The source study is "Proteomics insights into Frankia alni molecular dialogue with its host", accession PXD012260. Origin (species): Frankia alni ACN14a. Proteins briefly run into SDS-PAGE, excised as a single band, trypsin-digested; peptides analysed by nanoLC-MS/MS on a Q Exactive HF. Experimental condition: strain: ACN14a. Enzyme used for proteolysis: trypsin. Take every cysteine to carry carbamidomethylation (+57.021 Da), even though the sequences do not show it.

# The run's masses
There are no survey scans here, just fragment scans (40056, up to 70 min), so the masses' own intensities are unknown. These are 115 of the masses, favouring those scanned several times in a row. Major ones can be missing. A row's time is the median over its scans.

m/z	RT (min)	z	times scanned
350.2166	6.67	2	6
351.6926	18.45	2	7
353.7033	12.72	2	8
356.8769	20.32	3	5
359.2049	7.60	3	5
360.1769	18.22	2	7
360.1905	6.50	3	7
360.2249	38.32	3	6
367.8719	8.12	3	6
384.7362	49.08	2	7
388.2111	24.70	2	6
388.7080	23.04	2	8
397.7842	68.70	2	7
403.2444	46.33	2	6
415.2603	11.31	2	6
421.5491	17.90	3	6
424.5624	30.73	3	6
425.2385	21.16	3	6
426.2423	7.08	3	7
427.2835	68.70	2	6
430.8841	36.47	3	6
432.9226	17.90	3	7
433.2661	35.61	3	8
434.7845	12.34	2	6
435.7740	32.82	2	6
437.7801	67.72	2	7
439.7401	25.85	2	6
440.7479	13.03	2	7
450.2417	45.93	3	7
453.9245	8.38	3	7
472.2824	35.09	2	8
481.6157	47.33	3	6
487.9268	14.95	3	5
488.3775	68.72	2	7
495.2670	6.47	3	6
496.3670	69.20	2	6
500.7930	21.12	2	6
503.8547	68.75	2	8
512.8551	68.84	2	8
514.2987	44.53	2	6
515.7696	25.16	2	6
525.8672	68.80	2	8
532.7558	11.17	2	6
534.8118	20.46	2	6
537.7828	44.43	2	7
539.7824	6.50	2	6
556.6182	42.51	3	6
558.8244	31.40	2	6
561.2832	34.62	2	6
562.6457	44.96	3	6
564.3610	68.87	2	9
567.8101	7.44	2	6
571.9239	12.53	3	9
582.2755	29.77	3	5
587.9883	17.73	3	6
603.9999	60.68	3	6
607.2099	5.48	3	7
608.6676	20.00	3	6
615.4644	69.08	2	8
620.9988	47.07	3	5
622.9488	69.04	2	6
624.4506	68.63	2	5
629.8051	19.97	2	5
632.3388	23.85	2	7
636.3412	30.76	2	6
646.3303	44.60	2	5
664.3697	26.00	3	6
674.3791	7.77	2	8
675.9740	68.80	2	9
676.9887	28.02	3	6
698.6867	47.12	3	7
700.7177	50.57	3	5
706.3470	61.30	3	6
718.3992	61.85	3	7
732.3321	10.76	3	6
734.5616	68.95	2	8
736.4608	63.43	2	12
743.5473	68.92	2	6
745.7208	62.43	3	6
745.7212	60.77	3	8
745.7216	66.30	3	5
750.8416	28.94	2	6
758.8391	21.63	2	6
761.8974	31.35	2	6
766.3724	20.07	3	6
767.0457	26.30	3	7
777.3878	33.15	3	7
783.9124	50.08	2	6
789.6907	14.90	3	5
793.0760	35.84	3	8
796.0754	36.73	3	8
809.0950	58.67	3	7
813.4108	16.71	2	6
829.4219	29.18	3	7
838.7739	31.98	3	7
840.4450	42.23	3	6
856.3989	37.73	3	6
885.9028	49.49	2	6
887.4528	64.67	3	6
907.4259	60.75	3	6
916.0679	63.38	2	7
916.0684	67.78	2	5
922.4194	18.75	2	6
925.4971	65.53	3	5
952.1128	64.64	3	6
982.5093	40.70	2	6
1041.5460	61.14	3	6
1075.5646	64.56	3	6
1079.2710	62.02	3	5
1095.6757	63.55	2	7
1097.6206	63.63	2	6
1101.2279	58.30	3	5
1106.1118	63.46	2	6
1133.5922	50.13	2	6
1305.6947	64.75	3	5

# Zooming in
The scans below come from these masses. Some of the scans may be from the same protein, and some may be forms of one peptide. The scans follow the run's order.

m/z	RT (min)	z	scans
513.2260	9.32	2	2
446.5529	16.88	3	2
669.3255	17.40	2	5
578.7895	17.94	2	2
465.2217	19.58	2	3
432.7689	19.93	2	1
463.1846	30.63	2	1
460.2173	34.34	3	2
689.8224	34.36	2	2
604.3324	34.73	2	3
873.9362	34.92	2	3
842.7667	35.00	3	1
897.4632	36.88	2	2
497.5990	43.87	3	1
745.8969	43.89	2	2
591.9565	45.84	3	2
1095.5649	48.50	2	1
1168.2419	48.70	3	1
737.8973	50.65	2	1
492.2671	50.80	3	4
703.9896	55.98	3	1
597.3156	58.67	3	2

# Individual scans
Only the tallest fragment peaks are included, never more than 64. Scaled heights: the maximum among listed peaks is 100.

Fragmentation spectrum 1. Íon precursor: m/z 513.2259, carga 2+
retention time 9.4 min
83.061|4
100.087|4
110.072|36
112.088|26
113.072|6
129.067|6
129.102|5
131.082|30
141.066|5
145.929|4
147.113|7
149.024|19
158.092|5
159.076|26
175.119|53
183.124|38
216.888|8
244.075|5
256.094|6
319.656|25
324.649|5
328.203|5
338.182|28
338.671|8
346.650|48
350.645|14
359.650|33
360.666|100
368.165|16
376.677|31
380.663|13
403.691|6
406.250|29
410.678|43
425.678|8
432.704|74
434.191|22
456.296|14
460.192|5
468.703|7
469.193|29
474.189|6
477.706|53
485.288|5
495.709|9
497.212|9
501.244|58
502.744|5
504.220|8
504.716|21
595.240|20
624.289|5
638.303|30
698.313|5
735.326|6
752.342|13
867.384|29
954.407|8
Best hit: ASDNHYYR - almost certain, 99%
Protein: Secreted protein (FRAAL6477, Q0RBT4)
Interpreted peaks: 175.119 -> y1; 338.182 -> y2; 501.244 -> y3; 638.303 -> y4; 319.656 -> y4^2; 752.342 -> y5; 376.677 -> y5^2; 434.191 -> y6^2; 954.407 -> y7; 477.706 -> y7^2; 159.076 -> b2; 158.092 -> y1-NH3; 735.326 -> y5-NH3; 368.165 -> y5-NH3^2; 425.678 -> y6-NH3^2; 468.703 -> y7-H2O^2; 469.193 -> y7-NH3^2; 141.066 -> b2-H2O; 256.094 -> b3-H2O; 131.082 -> a2; 504.220 -> precursor-H2O^2; 504.716 -> precursor-NH3^2; 110.072 -> imm. H; 112.088 -> imm. R-NH3

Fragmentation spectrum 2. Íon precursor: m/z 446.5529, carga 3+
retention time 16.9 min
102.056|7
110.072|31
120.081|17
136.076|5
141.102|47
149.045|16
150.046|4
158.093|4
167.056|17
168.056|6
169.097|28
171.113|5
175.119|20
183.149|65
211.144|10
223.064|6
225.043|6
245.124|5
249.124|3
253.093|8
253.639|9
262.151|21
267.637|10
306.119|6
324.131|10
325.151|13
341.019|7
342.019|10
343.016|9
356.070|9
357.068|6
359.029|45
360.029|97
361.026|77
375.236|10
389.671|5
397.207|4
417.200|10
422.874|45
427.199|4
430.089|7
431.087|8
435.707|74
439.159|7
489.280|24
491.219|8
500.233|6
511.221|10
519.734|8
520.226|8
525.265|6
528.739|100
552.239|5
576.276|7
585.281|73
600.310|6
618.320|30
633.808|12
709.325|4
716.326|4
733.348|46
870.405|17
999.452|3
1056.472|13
Best hit: APIGEHDENISR - almost certain, 99%
Protein: Phosphoribosylaminoimidazole-succinocarboxamide synthase (purC, Q0RB96)
Interpreted peaks: 175.119 -> y1; 262.151 -> y2; 375.236 -> y3; 489.280 -> y4; 618.320 -> y5; 733.348 -> y6; 870.405 -> y7; 435.707 -> y7^2; 999.452 -> y8; 500.233 -> y8^2; 1056.472 -> y9; 528.739 -> y9^2; 585.281 -> y10^2; 633.808 -> y11^2; 422.874 -> y11^3; 169.097 -> b2; 158.093 -> y1-NH3; 245.124 -> y2-NH3; 600.310 -> y5-H2O; 716.326 -> y6-NH3; 427.199 -> y7-NH3^2; 491.219 -> y8-H2O^2; 519.734 -> y9-H2O^2; 520.226 -> y9-NH3^2; 576.276 -> y10-H2O^2; 141.102 -> a2; 171.113 -> internal-IG; 183.149 -> internal-PI-CO; 211.144 -> internal-PI; 253.093 -> internal-HD; 306.119 -> internal-GEH-H2O; 324.131 -> internal-GEH; 397.207 -> internal-PIGE; 439.159 -> internal-GEHD; 102.056 -> imm. E; 110.072 -> imm. H

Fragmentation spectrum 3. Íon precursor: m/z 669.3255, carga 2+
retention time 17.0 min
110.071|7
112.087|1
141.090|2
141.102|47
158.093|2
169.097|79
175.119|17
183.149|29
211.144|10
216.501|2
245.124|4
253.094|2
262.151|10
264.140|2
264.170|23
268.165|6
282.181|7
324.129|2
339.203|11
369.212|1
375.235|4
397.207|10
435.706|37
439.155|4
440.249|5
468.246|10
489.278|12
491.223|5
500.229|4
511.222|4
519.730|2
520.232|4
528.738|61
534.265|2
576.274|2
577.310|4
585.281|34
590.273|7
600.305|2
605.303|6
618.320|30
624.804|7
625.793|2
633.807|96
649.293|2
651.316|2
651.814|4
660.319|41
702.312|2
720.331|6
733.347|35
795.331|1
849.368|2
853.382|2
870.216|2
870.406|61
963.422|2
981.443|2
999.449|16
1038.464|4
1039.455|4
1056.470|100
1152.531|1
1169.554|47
Same neutral mass as scan 2, at another charge and at about the same time. Recurring here: scan 2's y7, y7^2, y8, y8^2, y9, y9^2, y10^2 and y11^2.
Best hit: APIGEHDENISR - almost certain, 99%
Protein: Phosphoribosylaminoimidazole-succinocarboxamide synthase (purC, Q0RB96)
Interpreted peaks: 175.119 -> y1; 262.151 -> y2; 375.235 -> y3; 489.278 -> y4; 618.320 -> y5; 733.347 -> y6; 870.406 -> y7; 435.706 -> y7^2; 999.449 -> y8; 500.229 -> y8^2; 1056.470 -> y9; 528.738 -> y9^2; 1169.554 -> y10; 585.281 -> y10^2; 633.807 -> y11^2; 169.097 -> b2; 282.181 -> b3; 339.203 -> b4; 468.246 -> b5; 605.303 -> b6; 720.331 -> b7; 849.368 -> b8; 963.422 -> b9; 158.093 -> y1-NH3; 245.124 -> y2-NH3; 600.305 -> y5-H2O; 853.382 -> y7-NH3; 981.443 -> y8-H2O; 491.223 -> y8-H2O^2; 1038.464 -> y9-H2O; 519.730 -> y9-H2O^2; 1152.531 -> y10-NH3; 576.274 -> y10-H2O^2; 624.804 -> y11-H2O^2; 264.170 -> b3-H2O; 141.102 -> a2; 440.249 -> a5; 577.310 -> a6; 660.319 -> precursor-H2O^2; 183.149 -> internal-PI-CO; 211.144 -> internal-PI; 253.094 -> internal-HD; 268.165 -> internal-PIG; 324.129 -> internal-GEH; 397.207 -> internal-PIGE; 439.155 -> internal-GEHD; 534.265 -> internal-PIGEH; 649.293 -> internal-PIGEHD; 110.071 -> imm. H; 112.087 -> imm. R-NH3

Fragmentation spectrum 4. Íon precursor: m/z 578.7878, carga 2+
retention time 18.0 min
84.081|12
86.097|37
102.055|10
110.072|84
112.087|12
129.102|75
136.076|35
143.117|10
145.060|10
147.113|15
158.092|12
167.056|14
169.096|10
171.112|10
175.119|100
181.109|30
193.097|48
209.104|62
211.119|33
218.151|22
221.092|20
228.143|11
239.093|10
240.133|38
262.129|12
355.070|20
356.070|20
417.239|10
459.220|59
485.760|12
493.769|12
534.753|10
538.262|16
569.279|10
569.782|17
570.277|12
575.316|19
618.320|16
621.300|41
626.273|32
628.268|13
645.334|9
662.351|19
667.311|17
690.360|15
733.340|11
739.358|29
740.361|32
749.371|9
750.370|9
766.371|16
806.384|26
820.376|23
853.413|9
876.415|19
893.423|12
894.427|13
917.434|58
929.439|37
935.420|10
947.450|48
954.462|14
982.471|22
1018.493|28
Best hit: ARYVEAYER - highly likely, 90%
Protein: Phosphoribosylaminoimidazole-succinocarboxamide synthase (purC, Q0RB96)
Interpreted peaks: 175.119 -> y1; 538.262 -> y4; 667.311 -> y5; 766.371 -> y6; 929.439 -> y7; 228.143 -> b2; 690.360 -> b6; 853.413 -> b7; 982.471 -> b8; 158.092 -> y1-NH3; 534.753 -> y8-NH3^2; 211.119 -> b2-NH3; 569.782 -> precursor-H2O^2; 570.277 -> precursor-NH3^2; 102.055 -> imm. E; 112.087 -> imm. R-NH3; 136.076 -> imm. Y
Probable co-eluting peptide: TMGHAGAIVSGSSGTAQAK, 3+, precursor 577.62. Ions: 147.113 -> y1; 218.151 -> y2; 575.316 -> y6; 626.273 -> b7; 662.351 -> y7; 739.358 -> b8

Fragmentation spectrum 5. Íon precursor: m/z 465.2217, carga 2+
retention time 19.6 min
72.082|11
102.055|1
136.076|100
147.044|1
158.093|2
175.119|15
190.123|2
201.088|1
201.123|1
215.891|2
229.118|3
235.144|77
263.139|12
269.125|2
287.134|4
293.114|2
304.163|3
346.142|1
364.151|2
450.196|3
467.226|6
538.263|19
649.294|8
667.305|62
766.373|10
Relative to scan 4, this peptide measures about 227.13 Da lighter. Recurring here: that scan's y1, y4, y5 and y6.
Best hit: YVEAYER - almost certain, 99%
Protein: Phosphoribosylaminoimidazole-succinocarboxamide synthase (purC, Q0RB96)
Interpreted peaks: 175.119 -> y1; 304.163 -> y2; 467.226 -> y3; 538.263 -> y4; 667.305 -> y5; 766.373 -> y6; 263.139 -> b2; 158.093 -> y1-NH3; 287.134 -> y2-NH3; 450.196 -> y3-NH3; 649.294 -> y5-H2O; 235.144 -> a2; 201.088 -> internal-EA; 201.123 -> internal-VE-CO; 229.118 -> internal-VE; 293.114 -> internal-YE; 346.142 -> internal-EAY-H2O; 364.151 -> internal-EAY; 72.082 -> imm. V; 102.055 -> imm. E; 136.076 -> imm. Y

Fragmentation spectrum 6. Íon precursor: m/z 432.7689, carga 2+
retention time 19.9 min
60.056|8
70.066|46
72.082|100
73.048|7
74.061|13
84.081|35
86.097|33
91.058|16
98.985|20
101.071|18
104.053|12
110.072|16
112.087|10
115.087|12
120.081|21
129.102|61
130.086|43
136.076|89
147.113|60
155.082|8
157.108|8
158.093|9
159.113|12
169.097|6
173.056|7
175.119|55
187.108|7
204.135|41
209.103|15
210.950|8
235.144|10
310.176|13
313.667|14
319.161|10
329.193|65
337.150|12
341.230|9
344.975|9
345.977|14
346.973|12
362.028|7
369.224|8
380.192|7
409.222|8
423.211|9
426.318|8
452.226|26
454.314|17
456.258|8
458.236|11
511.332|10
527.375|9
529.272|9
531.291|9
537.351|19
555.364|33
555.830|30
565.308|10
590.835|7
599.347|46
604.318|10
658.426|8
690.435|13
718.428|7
Best hit: RAILTYK - almost certain, 98%
Protein: Secreted protein (FRAAL6477, Q0RBT4)
Interpreted peaks: 147.113 -> y1; 310.176 -> y2; 341.230 -> b3; 454.314 -> b4; 555.364 -> b5; 718.428 -> b6; 129.102 -> y1-H2O; 130.086 -> y1-NH3; 537.351 -> b5-H2O; 426.318 -> a4; 690.435 -> a6; 74.061 -> imm. T; 84.081 -> imm. K-NH3; 86.097 -> imm. L/I; 112.087 -> imm. R-NH3; 136.076 -> imm. Y

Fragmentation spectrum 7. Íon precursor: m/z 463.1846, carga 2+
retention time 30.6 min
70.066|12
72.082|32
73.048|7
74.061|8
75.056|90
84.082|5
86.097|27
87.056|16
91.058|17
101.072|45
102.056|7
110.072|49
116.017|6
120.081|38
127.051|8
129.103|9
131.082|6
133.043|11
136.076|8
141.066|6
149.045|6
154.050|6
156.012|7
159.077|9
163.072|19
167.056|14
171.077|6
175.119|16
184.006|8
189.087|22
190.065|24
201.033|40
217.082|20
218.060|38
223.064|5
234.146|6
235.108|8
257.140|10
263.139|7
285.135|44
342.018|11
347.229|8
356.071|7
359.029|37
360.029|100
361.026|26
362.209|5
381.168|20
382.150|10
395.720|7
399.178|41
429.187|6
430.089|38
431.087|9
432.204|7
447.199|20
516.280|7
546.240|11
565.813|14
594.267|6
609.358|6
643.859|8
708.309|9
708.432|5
Best hit: GCNFHFSG - almost certain, 99%
Protein: Secreted protein (FRAAL6477, Q0RBT4)
Interpreted peaks: 163.072 -> y2; 447.199 -> y4; 594.267 -> y5; 708.309 -> y6; 218.060 -> b2; 382.150 -> b6^2; 429.187 -> y4-H2O; 190.065 -> a2; 87.056 -> imm. N; 110.072 -> imm. H; 120.081 -> imm. F; 133.043 -> imm. C(cam)

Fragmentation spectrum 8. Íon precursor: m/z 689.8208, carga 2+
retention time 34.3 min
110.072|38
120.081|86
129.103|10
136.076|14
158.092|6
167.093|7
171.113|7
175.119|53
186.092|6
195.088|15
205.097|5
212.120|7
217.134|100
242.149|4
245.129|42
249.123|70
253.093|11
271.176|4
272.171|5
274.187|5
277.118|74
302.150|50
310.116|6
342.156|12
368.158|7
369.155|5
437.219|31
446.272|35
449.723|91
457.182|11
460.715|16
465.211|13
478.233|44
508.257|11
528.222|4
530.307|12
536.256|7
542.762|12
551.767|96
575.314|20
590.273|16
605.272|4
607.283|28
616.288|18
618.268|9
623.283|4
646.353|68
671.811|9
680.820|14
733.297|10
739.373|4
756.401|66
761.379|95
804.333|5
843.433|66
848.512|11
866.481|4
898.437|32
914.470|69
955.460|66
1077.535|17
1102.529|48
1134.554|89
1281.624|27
Best hit: FEFGHDAEGTLR - almost certain, 99%
Protein: Phosphoribosylaminoimidazole-succinocarboxamide synthase (purC, Q0RB96)
Interpreted peaks: 175.119 -> y1; 446.272 -> y4; 575.314 -> y5; 646.353 -> y6; 761.379 -> y7; 898.437 -> y8; 449.723 -> y8^2; 955.460 -> y9; 478.233 -> y9^2; 1102.529 -> y10; 551.767 -> y10^2; 616.288 -> y11^2; 277.118 -> b2; 618.268 -> b5; 733.297 -> b6; 804.333 -> b7; 158.092 -> y1-NH3; 271.176 -> y2-NH3; 542.762 -> y10-H2O^2; 607.283 -> y11-H2O^2; 249.123 -> a2; 590.273 -> a5; 680.820 -> precursor-H2O^2; 167.093 -> internal-GH-CO; 195.088 -> internal-GH; 205.097 -> internal-FG; 253.093 -> internal-HD; 310.116 -> internal-GHD; 342.156 -> internal-FGH; 457.182 -> internal-FGHD; 110.072 -> imm. H; 120.081 -> imm. F

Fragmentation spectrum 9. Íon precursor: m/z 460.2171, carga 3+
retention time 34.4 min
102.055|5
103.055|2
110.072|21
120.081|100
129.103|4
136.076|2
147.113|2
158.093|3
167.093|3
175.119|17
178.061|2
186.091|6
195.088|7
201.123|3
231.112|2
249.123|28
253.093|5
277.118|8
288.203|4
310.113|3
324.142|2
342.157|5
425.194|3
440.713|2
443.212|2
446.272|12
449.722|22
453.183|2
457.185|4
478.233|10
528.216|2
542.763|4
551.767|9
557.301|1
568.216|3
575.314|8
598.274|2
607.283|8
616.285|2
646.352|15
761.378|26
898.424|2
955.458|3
Same neutral mass as scan 8, at another charge and at about the same time. The peaks in common include scan 8's y5, y6, y7, y8^2, y9, y9^2, y10^2 and y11^2.
Best hit: FEFGHDAEGTLR - almost certain, 99%
Protein: Phosphoribosylaminoimidazole-succinocarboxamide synthase (purC, Q0RB96)
Interpreted peaks: 175.119 -> y1; 288.203 -> y2; 446.272 -> y4; 575.314 -> y5; 646.352 -> y6; 761.378 -> y7; 449.722 -> y8^2; 955.458 -> y9; 478.233 -> y9^2; 551.767 -> y10^2; 616.285 -> y11^2; 277.118 -> b2; 158.093 -> y1-NH3; 557.301 -> y5-H2O; 440.713 -> y8-H2O^2; 542.763 -> y10-H2O^2; 607.283 -> y11-H2O^2; 249.123 -> a2; 167.093 -> internal-GH-CO; 195.088 -> internal-GH; 253.093 -> internal-HD; 310.113 -> internal-GHD; 342.157 -> internal-FGH; 457.185 -> internal-FGHD; 102.055 -> imm. E; 110.072 -> imm. H; 120.081 -> imm. F

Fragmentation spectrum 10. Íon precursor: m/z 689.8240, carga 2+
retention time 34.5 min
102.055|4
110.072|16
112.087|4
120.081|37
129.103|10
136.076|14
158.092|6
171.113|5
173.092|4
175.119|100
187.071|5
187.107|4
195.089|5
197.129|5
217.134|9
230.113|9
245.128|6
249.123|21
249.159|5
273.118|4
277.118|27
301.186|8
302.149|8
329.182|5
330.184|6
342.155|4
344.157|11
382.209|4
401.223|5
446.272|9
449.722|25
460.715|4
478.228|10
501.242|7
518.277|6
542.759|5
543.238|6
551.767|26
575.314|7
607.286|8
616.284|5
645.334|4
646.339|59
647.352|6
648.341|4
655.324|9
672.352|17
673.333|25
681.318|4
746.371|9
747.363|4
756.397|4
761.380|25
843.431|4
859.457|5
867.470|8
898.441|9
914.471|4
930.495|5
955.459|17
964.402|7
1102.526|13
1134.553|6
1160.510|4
Same neutral mass as scan 9, in a different charge state and at about the same time. Recurring here: scan 9's y4, y5, y7, y8^2, y9, y9^2, y10^2 and y11^2.
Best hit: FEFGHDAEGTLR - almost certain, 99%
Protein: Phosphoribosylaminoimidazole-succinocarboxamide synthase (purC, Q0RB96)
Interpreted peaks: 175.119 -> y1; 446.272 -> y4; 575.314 -> y5; 761.380 -> y7; 898.441 -> y8; 449.722 -> y8^2; 955.459 -> y9; 478.228 -> y9^2; 1102.526 -> y10; 551.767 -> y10^2; 616.284 -> y11^2; 277.118 -> b2; 158.092 -> y1-NH3; 542.759 -> y10-H2O^2; 607.286 -> y11-H2O^2; 249.123 -> a2; 187.071 -> internal-DA; 195.089 -> internal-GH; 342.155 -> internal-FGH; 102.055 -> imm. E; 110.072 -> imm. H; 112.087 -> imm. R-NH3; 120.081 -> imm. F

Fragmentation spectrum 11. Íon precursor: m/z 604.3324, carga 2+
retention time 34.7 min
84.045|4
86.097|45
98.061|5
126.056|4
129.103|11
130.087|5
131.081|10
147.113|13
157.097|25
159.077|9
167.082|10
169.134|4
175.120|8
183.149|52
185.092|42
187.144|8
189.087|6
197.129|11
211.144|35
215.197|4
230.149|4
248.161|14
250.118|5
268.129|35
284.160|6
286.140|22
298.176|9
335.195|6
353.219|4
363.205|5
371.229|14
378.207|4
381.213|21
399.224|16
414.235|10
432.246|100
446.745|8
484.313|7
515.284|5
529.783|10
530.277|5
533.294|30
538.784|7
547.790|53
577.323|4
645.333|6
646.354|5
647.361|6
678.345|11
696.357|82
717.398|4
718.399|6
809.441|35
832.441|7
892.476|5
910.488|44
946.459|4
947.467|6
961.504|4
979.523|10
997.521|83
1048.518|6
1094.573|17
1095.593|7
Best hit: LPSTIYTPSTK - almost certain, 99%
Protein: Phosphoribosylaminoimidazole-succinocarboxamide synthase (purC, Q0RB96)
Interpreted peaks: 147.113 -> y1; 248.161 -> y2; 335.195 -> y3; 432.246 -> y4; 533.294 -> y5; 696.357 -> y6; 809.441 -> y7; 910.488 -> y8; 997.521 -> y9; 1094.573 -> y10; 547.790 -> y10^2; 211.144 -> b2; 298.176 -> b3; 399.224 -> b4; 129.103 -> y1-H2O; 130.087 -> y1-NH3; 230.149 -> y2-H2O; 414.235 -> y4-H2O; 515.284 -> y5-H2O; 678.345 -> y6-H2O; 892.476 -> y8-H2O; 446.745 -> y8-H2O^2; 538.784 -> y10-H2O^2; 381.213 -> b4-H2O; 183.149 -> a2; 371.229 -> a4; 157.097 -> internal-PS-CO; 167.082 -> internal-PS-H2O; 185.092 -> internal-PS; 189.087 -> internal-ST; 268.129 -> internal-PST-H2O; 286.140 -> internal-PST; 86.097 -> imm. L/I

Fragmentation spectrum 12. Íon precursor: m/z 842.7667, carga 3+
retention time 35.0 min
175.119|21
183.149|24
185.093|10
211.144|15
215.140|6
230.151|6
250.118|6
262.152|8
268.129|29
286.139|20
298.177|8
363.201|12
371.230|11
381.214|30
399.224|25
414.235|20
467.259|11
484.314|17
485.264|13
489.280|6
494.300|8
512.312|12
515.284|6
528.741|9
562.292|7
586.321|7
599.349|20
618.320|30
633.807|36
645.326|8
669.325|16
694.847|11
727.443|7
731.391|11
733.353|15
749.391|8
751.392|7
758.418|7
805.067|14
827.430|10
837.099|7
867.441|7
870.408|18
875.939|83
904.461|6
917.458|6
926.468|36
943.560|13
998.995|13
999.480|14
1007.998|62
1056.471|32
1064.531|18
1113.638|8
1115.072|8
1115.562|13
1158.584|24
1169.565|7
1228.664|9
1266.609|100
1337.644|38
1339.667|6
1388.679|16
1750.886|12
Relative to scan 2, the neutral mass is about 1188.64 Da heavier. The peaks in common include that scan's y2, y4, y5, y6, y7, y9, y9^2 and y11^2.
Best hit: LPSTIYTPSTKAPIGEHDENISR - almost certain, 99%
Protein: Phosphoribosylaminoimidazole-succinocarboxamide synthase (purC, Q0RB96)
Interpreted peaks: 175.119 -> y1; 262.152 -> y2; 489.280 -> y4; 618.320 -> y5; 733.353 -> y6; 870.408 -> y7; 1056.471 -> y9; 528.741 -> y9^2; 1169.565 -> y10; 1266.609 -> y11; 633.807 -> y11^2; 1337.644 -> y12; 669.325 -> y12^2; 827.430 -> y15^2; 1750.886 -> y16; 875.939 -> y16^2; 926.468 -> y17^2; 1007.998 -> y18^2; 1064.531 -> y19^2; 1115.072 -> y20^2; 1158.584 -> y21^2; 211.144 -> b2; 298.177 -> b3; 399.224 -> b4; 512.312 -> b5; 867.441 -> y16-NH3^2; 917.458 -> y17-H2O^2; 998.995 -> y18-H2O^2; 999.480 -> y18-NH3^2; 381.214 -> b4-H2O; 494.300 -> b5-H2O; 758.418 -> b7-H2O; 586.321 -> b11-H2O^2; 183.149 -> a2; 371.230 -> a4; 484.314 -> a5; 837.099 -> precursor-NH3^3; 185.093 -> internal-PS; 215.140 -> internal-TI; 230.151 -> internal-TK; 268.129 -> internal-PST-H2O; 286.139 -> internal-PST; 414.235 -> internal-PSTK; 562.292 -> internal-PSTIY

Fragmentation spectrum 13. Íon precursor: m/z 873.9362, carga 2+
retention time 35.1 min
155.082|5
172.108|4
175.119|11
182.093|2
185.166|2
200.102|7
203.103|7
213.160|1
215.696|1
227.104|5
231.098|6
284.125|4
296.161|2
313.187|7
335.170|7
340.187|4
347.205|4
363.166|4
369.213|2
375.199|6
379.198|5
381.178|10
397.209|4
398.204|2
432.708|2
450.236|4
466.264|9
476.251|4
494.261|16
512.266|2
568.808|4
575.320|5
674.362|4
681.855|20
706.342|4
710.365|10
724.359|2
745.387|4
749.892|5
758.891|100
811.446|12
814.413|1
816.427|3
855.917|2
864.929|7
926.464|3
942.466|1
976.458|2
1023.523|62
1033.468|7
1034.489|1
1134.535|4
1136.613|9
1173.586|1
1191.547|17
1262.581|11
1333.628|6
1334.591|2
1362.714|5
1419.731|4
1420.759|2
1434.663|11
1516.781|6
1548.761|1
Best hit: TEPGPELPDHVVEATR - almost certain, 99%
Protein: Phosphoribosylaminoimidazole-succinocarboxamide synthase (purC, Q0RB96)
Interpreted peaks: 175.119 -> y1; 347.205 -> y3; 476.251 -> y4; 575.320 -> y5; 811.446 -> y7; 926.464 -> y8; 1023.523 -> y9; 512.266 -> y9^2; 1136.613 -> y10; 568.808 -> y10^2; 1362.714 -> y12; 681.855 -> y12^2; 1419.731 -> y13; 710.365 -> y13^2; 1516.781 -> y14; 758.891 -> y14^2; 231.098 -> b2; 724.359 -> b7; 749.892 -> y14-H2O^2; 814.413 -> y15-H2O^2; 706.342 -> b7-H2O; 203.103 -> a2; 864.929 -> precursor-H2O^2; 155.082 -> internal-PG; 227.104 -> internal-EP; 284.125 -> internal-EPG; 340.187 -> internal-PEL; 381.178 -> internal-EPGP; 397.209 -> internal-GPEL; 494.261 -> internal-PGPEL

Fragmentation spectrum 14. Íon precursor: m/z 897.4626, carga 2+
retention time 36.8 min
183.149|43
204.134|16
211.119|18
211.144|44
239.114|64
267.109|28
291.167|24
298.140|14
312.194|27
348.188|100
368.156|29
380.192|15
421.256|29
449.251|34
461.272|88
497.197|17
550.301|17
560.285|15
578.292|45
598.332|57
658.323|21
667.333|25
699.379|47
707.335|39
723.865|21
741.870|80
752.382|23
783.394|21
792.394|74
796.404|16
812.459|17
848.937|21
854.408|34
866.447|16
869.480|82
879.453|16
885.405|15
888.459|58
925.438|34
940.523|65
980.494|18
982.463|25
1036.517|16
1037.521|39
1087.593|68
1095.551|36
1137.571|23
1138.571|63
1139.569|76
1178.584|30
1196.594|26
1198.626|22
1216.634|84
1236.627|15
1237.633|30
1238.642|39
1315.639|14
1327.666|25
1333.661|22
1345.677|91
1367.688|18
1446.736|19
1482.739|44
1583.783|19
Best hit: PLTHEEFAGLTHLGSGK - almost certain, 99%
Protein: Phosphoribosylaminoimidazole-succinocarboxamide synthase (purC, Q0RB96)
Interpreted peaks: 204.134 -> y2; 291.167 -> y3; 348.188 -> y4; 461.272 -> y5; 598.332 -> y6; 699.379 -> y7; 812.459 -> y8; 869.480 -> y9; 940.523 -> y10; 1087.593 -> y11; 1216.634 -> y12; 1345.677 -> y13; 1482.739 -> y14; 741.870 -> y14^2; 1583.783 -> y15; 792.394 -> y15^2; 848.937 -> y16^2; 211.144 -> b2; 312.194 -> b3; 449.251 -> b4; 578.292 -> b5; 707.335 -> b6; 854.408 -> b7; 925.438 -> b8; 982.463 -> b9; 1095.551 -> b10; 1196.594 -> b11; 1333.661 -> b12; 667.333 -> b12^2; 1446.736 -> b13; 723.865 -> b13^2; 752.382 -> b14^2; 1198.626 -> y12-H2O; 1327.666 -> y13-H2O; 783.394 -> y15-H2O^2; 560.285 -> b5-H2O; 1178.584 -> b11-H2O; 1315.639 -> b12-H2O; 658.323 -> b12-H2O^2; 183.149 -> a2; 421.256 -> a4; 550.301 -> a5; 888.459 -> precursor-H2O^2; 211.119 -> internal-TH-CO; 239.114 -> internal-TH; 267.109 -> internal-HE; 368.156 -> internal-THE; 497.197 -> internal-THEE

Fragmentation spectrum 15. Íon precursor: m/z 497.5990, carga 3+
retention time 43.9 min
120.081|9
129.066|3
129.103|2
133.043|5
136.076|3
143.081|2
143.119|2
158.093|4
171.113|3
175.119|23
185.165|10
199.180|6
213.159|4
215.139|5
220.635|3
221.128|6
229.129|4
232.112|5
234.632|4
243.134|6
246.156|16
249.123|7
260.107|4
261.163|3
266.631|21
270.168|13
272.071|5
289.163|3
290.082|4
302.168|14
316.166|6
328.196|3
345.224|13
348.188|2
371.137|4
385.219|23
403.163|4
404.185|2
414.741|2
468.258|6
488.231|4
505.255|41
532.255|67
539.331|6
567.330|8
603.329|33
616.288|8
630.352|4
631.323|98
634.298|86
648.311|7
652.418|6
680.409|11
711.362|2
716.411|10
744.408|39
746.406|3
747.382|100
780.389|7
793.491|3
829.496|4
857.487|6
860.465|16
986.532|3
Best hit: RLDM(+15.99)VLIECVAR - almost certain, 99%
Protein: Phosphoribosylaminoimidazole-succinocarboxamide synthase (purC, Q0RB96)
Interpreted peaks: 175.119 -> y1; 246.156 -> y2; 345.224 -> y3; 505.255 -> y4; 634.298 -> y5; 747.382 -> y6; 860.465 -> y7; 385.219 -> b3; 532.255 -> b4; 266.631 -> b4^2; 631.323 -> b5; 316.166 -> b5^2; 744.408 -> b6; 857.487 -> b7; 986.532 -> b8; 158.093 -> y1-NH3; 229.129 -> y2-NH3; 328.196 -> y3-NH3; 488.231 -> y4-NH3; 616.288 -> y5-H2O; 468.258 -> b4-CH4SO; 680.409 -> b6-CH4SO; 793.491 -> b7-CH4SO; 603.329 -> a5; 716.411 -> a6; 829.496 -> a7; 143.119 -> internal-VA-CO; 171.113 -> internal-VA; 185.165 -> internal-VL-CO; 213.159 -> internal-VL; 215.139 -> internal-IE-CO; 232.112 -> internal-CV-CO; 243.134 -> internal-IE; 260.107 -> internal-CV; 272.071 -> internal-EC-H2O; 290.082 -> internal-EC; 403.163 -> internal-IEC; 133.043 -> imm. C(cam)

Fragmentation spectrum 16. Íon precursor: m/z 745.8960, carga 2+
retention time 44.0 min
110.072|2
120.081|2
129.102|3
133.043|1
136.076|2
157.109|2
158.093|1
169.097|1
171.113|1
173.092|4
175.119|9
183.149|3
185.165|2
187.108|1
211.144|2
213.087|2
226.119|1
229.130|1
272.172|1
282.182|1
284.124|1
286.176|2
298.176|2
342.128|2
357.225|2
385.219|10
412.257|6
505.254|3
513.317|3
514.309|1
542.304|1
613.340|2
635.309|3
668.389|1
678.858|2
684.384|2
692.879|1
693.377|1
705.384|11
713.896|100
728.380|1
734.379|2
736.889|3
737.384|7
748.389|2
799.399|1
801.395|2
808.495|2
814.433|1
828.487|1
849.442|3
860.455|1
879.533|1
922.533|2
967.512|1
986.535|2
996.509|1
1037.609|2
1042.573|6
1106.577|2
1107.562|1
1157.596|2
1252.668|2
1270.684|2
Same neutral mass as scan 15, in a different charge state and at about the same time. Shared peaks include scan 15's b3, b8, y1, y4 and y7.
Best hit: RLDM(+15.99)VLIECVAR - highly likely, 90%
Protein: Phosphoribosylaminoimidazole-succinocarboxamide synthase (purC, Q0RB96)
Interpreted peaks: 175.119 -> y1; 505.254 -> y4; 860.455 -> y7; 1106.577 -> y9; 385.219 -> b3; 986.535 -> b8; 157.109 -> y1-H2O; 158.093 -> y1-NH3; 229.130 -> y2-NH3; 1042.573 -> y9-CH4SO; 1157.596 -> y10-CH4SO; 1270.684 -> y11-CH4SO; 922.533 -> b8-CH4SO; 1252.668 -> b11-CH4SO; 357.225 -> a3; 713.896 -> precursor-CH4SO^2; 736.889 -> precursor-H2O^2; 737.384 -> precursor-NH3^2; 133.043 -> imm. C(cam)

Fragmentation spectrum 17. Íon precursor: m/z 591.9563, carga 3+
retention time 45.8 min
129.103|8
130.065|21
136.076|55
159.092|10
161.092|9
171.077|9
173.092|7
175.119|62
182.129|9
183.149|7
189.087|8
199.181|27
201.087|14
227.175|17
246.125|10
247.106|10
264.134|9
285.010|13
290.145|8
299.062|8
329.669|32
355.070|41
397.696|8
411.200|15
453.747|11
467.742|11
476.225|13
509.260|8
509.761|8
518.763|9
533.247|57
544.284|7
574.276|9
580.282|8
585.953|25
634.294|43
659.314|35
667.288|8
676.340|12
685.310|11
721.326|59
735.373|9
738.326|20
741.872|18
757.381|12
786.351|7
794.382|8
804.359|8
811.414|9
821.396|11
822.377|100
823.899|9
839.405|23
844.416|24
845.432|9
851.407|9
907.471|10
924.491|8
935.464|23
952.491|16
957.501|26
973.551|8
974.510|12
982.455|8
Best hit: QYIRDYLTSTGWDR - almost certain, 99%
Protein: Phosphoribosylaminoimidazole-succinocarboxamide synthase (purC, Q0RB96)
Interpreted peaks: 175.119 -> y1; 290.145 -> y2; 476.225 -> y3; 533.247 -> y4; 634.294 -> y5; 721.326 -> y6; 822.377 -> y7; 935.464 -> y8; 741.872 -> y12^2; 676.340 -> b5; 839.405 -> b6; 952.491 -> b7; 804.359 -> y7-H2O; 544.284 -> b4-NH3; 659.314 -> b5-NH3; 329.669 -> b5-H2O^2; 821.396 -> b6-H2O; 411.200 -> b6-H2O^2; 467.742 -> b7-H2O^2; 518.763 -> b8-NH3^2; 264.134 -> a2; 811.414 -> a6; 924.491 -> a7; 585.953 -> precursor-H2O^3; 161.092 -> internal-TS-CO; 171.077 -> internal-TS-H2O; 189.087 -> internal-TS; 136.076 -> imm. Y; 159.092 -> imm. W

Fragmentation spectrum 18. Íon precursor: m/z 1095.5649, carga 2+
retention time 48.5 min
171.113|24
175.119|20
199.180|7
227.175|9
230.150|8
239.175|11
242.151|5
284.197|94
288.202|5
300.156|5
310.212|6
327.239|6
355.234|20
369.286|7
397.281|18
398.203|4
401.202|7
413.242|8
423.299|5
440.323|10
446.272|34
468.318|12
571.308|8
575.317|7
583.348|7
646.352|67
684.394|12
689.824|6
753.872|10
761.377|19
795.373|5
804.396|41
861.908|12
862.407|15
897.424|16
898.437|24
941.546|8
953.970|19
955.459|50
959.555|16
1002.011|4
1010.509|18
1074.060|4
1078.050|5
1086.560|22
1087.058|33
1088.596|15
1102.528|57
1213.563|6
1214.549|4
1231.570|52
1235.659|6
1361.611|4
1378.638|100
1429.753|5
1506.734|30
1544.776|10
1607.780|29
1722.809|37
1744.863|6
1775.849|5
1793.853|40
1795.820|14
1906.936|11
Relative to scan 10, this peptide measures about 811.48 Da heavier. Shared peaks include scan 10's y1, y4, y5, y7, y8, y9 and y10. Moved by the same mass: that scan's b2 to 1088.596 (b10 here).
Best hit: GILLADTKFEFGHDAEGTLR - almost certain, 99%
Protein: Phosphoribosylaminoimidazole-succinocarboxamide synthase (purC, Q0RB96)
Interpreted peaks: 175.119 -> y1; 288.202 -> y2; 446.272 -> y4; 575.317 -> y5; 646.352 -> y6; 761.377 -> y7; 898.437 -> y8; 955.459 -> y9; 1102.528 -> y10; 1231.570 -> y11; 1378.638 -> y12; 689.824 -> y12^2; 1506.734 -> y13; 753.872 -> y13^2; 1607.780 -> y14; 804.396 -> y14^2; 1722.809 -> y15; 861.908 -> y15^2; 1793.853 -> y16; 897.424 -> y16^2; 1906.936 -> y17; 953.970 -> y17^2; 1010.509 -> y18^2; 171.113 -> b2; 284.197 -> b3; 397.281 -> b4; 468.318 -> b5; 583.348 -> b6; 684.394 -> b7; 959.555 -> b9; 1088.596 -> b10; 1235.659 -> b11; 1429.753 -> b13; 1544.776 -> b14; 1744.863 -> b16; 1213.563 -> y11-H2O; 1214.549 -> y11-NH3; 1361.611 -> y12-NH3; 1775.849 -> y16-H2O; 941.546 -> b9-H2O; 369.286 -> a4; 440.323 -> a5; 1086.560 -> precursor-H2O^2; 1087.058 -> precursor-NH3^2; 199.180 -> internal-IL-CO; 227.175 -> internal-IL; 230.150 -> internal-TK; 300.156 -> internal-LAD; 401.202 -> internal-LADT; 413.242 -> internal-LLAD; 862.407 -> y15^2 M+1

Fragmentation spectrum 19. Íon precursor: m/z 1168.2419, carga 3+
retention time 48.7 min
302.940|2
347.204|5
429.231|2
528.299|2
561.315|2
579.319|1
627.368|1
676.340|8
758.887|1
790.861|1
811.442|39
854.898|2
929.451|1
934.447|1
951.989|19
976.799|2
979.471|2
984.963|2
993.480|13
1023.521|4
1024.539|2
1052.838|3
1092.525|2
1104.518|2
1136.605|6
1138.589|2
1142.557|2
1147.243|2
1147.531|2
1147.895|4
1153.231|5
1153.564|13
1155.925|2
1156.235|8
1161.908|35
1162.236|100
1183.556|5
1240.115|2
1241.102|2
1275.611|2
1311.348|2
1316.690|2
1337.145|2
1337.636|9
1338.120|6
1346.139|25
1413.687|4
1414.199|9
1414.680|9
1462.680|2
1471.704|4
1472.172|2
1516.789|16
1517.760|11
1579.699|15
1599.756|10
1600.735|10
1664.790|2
Best hit: QYIRDYLTSTGWDRTEPGPELPDHVVEATR via the M+1 peak - highly likely, 90%
Protein: Phosphoribosylaminoimidazole-succinocarboxamide synthase (purC, Q0RB96)
Interpreted peaks: 347.204 -> y3; 811.442 -> y7; 1023.521 -> y9; 1136.605 -> y10; 1516.789 -> y14; 758.887 -> y14^2; 951.989 -> y17^2; 1275.611 -> y23^2; 1413.687 -> y25^2; 561.315 -> b4; 676.340 -> b5; 1599.756 -> b13; 993.480 -> b16^2; 1183.556 -> b20^2; 1346.139 -> b23^2; 1414.680 -> b24^2; 1462.680 -> y26-NH3^2; 984.963 -> b16-NH3^2; 1337.145 -> b23-H2O^2; 1337.636 -> b23-NH3^2; 1161.908 -> precursor-H2O^3; 1162.236 -> precursor-NH3^3; 1414.199 -> y25^2 M+1

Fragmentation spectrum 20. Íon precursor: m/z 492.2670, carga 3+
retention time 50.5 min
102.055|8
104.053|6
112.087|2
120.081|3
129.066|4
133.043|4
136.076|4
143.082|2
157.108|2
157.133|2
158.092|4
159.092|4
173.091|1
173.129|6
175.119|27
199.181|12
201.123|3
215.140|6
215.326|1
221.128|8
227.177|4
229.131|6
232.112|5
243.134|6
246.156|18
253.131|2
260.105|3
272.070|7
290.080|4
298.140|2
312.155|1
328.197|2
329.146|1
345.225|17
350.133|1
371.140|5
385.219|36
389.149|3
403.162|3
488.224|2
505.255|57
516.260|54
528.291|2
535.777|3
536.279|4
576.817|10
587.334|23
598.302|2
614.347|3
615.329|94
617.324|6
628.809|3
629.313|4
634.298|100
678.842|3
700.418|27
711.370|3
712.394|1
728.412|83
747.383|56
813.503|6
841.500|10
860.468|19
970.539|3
Compared with scan 15, this peptide measures about 16.00 Da lighter. Recurring here: scan 15's b3, y1, y2, y3, y4, y5, y6 and y7. Shifted by that mass: that scan's b4 to 516.260, b5 to 615.329, b6 to 728.412, b7 to 841.500, b8 to 970.539.
Best hit: RLDMVLIECVAR - almost certain, 99%
Protein: Phosphoribosylaminoimidazole-succinocarboxamide synthase (purC, Q0RB96)
Interpreted peaks: 175.119 -> y1; 246.156 -> y2; 345.225 -> y3; 505.255 -> y4; 253.131 -> y4^2; 634.298 -> y5; 747.383 -> y6; 860.468 -> y7; 385.219 -> b3; 516.260 -> b4; 615.329 -> b5; 728.412 -> b6; 841.500 -> b7; 970.539 -> b8; 157.108 -> y1-H2O; 158.092 -> y1-NH3; 229.131 -> y2-NH3; 328.197 -> y3-NH3; 488.224 -> y4-NH3; 598.302 -> b5-NH3; 587.334 -> a5; 700.418 -> a6; 813.503 -> a7; 199.181 -> internal-LI-CO; 215.140 -> internal-IE-CO; 227.177 -> internal-LI; 232.112 -> internal-CV-CO; 243.134 -> internal-IE; 260.105 -> internal-CV; 272.070 -> internal-EC-H2O; 290.080 -> internal-EC; 371.140 -> internal-ECV-H2O; 389.149 -> internal-ECV; 403.162 -> internal-IEC; 102.055 -> imm. E; 104.053 -> imm. M; 112.087 -> imm. R-NH3; 133.043 -> imm. C(cam)

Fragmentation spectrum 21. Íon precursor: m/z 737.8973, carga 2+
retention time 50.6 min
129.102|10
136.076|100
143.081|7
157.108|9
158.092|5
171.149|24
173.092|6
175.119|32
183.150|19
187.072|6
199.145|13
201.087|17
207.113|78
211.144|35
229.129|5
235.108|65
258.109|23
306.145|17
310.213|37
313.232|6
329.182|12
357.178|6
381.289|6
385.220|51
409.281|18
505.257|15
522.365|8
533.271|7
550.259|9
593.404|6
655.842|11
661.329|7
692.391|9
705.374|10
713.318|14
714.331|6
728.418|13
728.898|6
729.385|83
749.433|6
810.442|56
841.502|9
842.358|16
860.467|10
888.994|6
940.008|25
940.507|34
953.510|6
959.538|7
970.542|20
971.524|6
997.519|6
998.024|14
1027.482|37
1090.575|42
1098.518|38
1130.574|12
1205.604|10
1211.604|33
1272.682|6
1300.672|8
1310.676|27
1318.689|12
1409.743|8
The same neutral mass as scan 20, at another charge and at about the same time. Shared peaks include scan 20's b3, b6, b7, b8, y1, y4 and y7.
Best hit: RLDMVLIECVAR - almost certain, 99%
Protein: Phosphoribosylaminoimidazole-succinocarboxamide synthase (purC, Q0RB96)
Interpreted peaks: 175.119 -> y1; 505.257 -> y4; 860.467 -> y7; 959.538 -> y8; 1090.575 -> y9; 1205.604 -> y10; 1318.689 -> y11; 385.220 -> b3; 728.418 -> b6; 841.502 -> b7; 970.542 -> b8; 1130.574 -> b9; 1300.672 -> b11; 157.108 -> y1-H2O; 158.092 -> y1-NH3; 229.129 -> y2-NH3; 953.510 -> b8-NH3; 1272.682 -> a11; 728.898 -> precursor-H2O^2; 729.385 -> precursor-NH3^2
Probable co-eluting peptide: YAAEGVPLVVLAGKEYGSGSSR, 3+, precursor 737.39. Ions: 235.108 -> b2; 306.145 -> b3; 550.259 -> y6; 1027.482 -> y10; 1098.518 -> y11; 1211.604 -> y12; 1310.676 -> y13; 1409.743 -> y14

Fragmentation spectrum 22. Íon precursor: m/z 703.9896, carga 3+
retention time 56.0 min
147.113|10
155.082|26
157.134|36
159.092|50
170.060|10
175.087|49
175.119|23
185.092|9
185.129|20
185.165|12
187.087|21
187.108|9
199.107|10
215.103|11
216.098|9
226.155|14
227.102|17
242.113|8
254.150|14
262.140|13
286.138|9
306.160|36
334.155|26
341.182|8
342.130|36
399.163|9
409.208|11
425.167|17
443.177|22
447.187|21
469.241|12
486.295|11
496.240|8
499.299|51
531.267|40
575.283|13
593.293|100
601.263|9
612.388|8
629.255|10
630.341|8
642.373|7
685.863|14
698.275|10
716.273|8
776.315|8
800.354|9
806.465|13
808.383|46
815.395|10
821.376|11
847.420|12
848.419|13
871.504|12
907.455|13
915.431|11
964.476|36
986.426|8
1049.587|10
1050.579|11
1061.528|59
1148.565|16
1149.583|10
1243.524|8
Best hit: FWPEDTWSPGVSQPSFDK - almost certain, 99%
Protein: Phosphoribosylaminoimidazole-succinocarboxamide synthase (purC, Q0RB96)
Interpreted peaks: 147.113 -> y1; 262.140 -> y2; 409.208 -> y3; 496.240 -> y4; 593.293 -> y5; 808.383 -> y7; 907.455 -> y8; 964.476 -> y9; 1061.528 -> y10; 531.267 -> y10^2; 1148.565 -> y11; 334.155 -> b2; 575.283 -> y5-H2O; 306.160 -> a2; 155.082 -> internal-PG; 185.092 -> internal-SP; 187.108 -> internal-VS; 199.107 -> internal-PE-CO; 216.098 -> internal-SQ; 227.102 -> internal-PE; 242.113 -> internal-SPG; 254.150 -> internal-PGV; 341.182 -> internal-SPGV; 342.130 -> internal-PED; 443.177 -> internal-PEDT; 447.187 -> internal-PSFD; 469.241 -> internal-PGVSQ; 629.255 -> internal-PEDTW; 159.092 -> imm. W

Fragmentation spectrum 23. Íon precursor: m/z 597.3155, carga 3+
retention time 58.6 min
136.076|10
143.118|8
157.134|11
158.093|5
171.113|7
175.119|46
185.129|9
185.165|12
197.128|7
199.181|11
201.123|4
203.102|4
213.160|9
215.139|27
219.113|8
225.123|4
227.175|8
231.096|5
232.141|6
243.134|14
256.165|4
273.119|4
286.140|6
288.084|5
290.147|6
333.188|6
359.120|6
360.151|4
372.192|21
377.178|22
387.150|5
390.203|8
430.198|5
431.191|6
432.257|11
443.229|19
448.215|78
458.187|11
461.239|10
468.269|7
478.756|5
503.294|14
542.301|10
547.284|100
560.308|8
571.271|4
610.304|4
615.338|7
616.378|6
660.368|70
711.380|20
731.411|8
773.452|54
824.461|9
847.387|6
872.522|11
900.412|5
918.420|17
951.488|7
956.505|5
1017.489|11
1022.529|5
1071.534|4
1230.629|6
Best hit: ELFAVGDDAVLLVASDR - almost certain, 99%
Protein: Phosphoribosylaminoimidazole-succinocarboxamide synthase (purC, Q0RB96)
Interpreted peaks: 175.119 -> y1; 290.147 -> y2; 377.178 -> y3; 448.215 -> y4; 547.284 -> y5; 660.368 -> y6; 773.452 -> y7; 872.522 -> y8; 1230.629 -> y12; 243.134 -> b2; 390.203 -> b3; 461.239 -> b4; 560.308 -> b5; 847.387 -> b8; 918.420 -> b9; 1017.489 -> b10; 158.093 -> y1-NH3; 273.119 -> y2-NH3; 360.151 -> y3-NH3; 431.191 -> y4-NH3; 225.123 -> b2-H2O; 372.192 -> b3-H2O; 443.229 -> b4-H2O; 542.301 -> b5-H2O; 900.412 -> b9-H2O; 215.139 -> a2; 143.118 -> internal-AV-CO; 171.113 -> internal-AV; 185.165 -> internal-VL-CO; 199.181 -> internal-LL-CO; 213.160 -> internal-VL; 219.113 -> internal-FA; 227.175 -> internal-LL; 286.140 -> internal-DAV; 288.084 -> internal-GDD; 359.120 -> internal-GDDA; 387.150 -> internal-VGDD
Probable co-eluting peptide: AIALSLAEAGYDLAVSAR, 3+, precursor 597.66. Ions: 185.129 -> b2; 256.165 -> b3; 333.188 -> y3; 432.257 -> y4; 503.294 -> y5; 616.378 -> y6; 951.488 -> y9; 1022.529 -> y10

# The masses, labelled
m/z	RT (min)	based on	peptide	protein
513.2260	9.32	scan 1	ASDNHYYR	Secreted protein (Q0RBT4)
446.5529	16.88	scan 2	APIGEHDENISR	purC
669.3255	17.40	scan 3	APIGEHDENISR	purC
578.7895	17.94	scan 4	ARYVEAYER	purC
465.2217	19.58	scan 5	YVEAYER	purC
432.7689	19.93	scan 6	RAILTYK	Secreted protein (Q0RBT4)
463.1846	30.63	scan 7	GCNFHFSG	Secreted protein (Q0RBT4)
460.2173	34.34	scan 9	FEFGHDAEGTLR	purC
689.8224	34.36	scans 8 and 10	FEFGHDAEGTLR	purC
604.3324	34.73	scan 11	LPSTIYTPSTK	purC
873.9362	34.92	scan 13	TEPGPELPDHVVEATR	purC
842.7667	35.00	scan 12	LPSTIYTPSTKAPIGEHDENISR	purC
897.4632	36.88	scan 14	PLTHEEFAGLTHLGSGK	purC
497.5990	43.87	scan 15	RLDM(+15.99)VLIECVAR	purC
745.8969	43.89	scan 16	RLDM(+15.99)VLIECVAR	purC
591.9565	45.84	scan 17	QYIRDYLTSTGWDR	purC
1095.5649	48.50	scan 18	GILLADTKFEFGHDAEGTLR	purC
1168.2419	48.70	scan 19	QYIRDYLTSTGWDRTEPGPELPDHVVEATR via the M+1 peak	purC
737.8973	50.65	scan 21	RLDMVLIECVAR	purC
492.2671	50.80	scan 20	RLDMVLIECVAR	purC
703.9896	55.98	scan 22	FWPEDTWSPGVSQPSFDK	purC
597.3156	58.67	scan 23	ELFAVGDDAVLLVASDR	purC

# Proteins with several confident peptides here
- Scans 1, 6 and 7: 3 peptides of Secreted protein (FRAAL6477, Q0RBT4). These scans cover residues 63-70, 95-101 and 177-184 of its 184 residues.
- Scans 2, 3, 4, 5, 8, 9, 10, 11, 12, 13, 14, 15, 16, 17, 18, 19, 20, 21, 22 and 23: 14 peptides of Phosphoribosylaminoimidazole-succinocarboxamide synthase (purC, Q0RB96). These scans cover residues 2-18, 21-37, 103-114, 146-168, 202-221 and 234-290 of its 303 residues.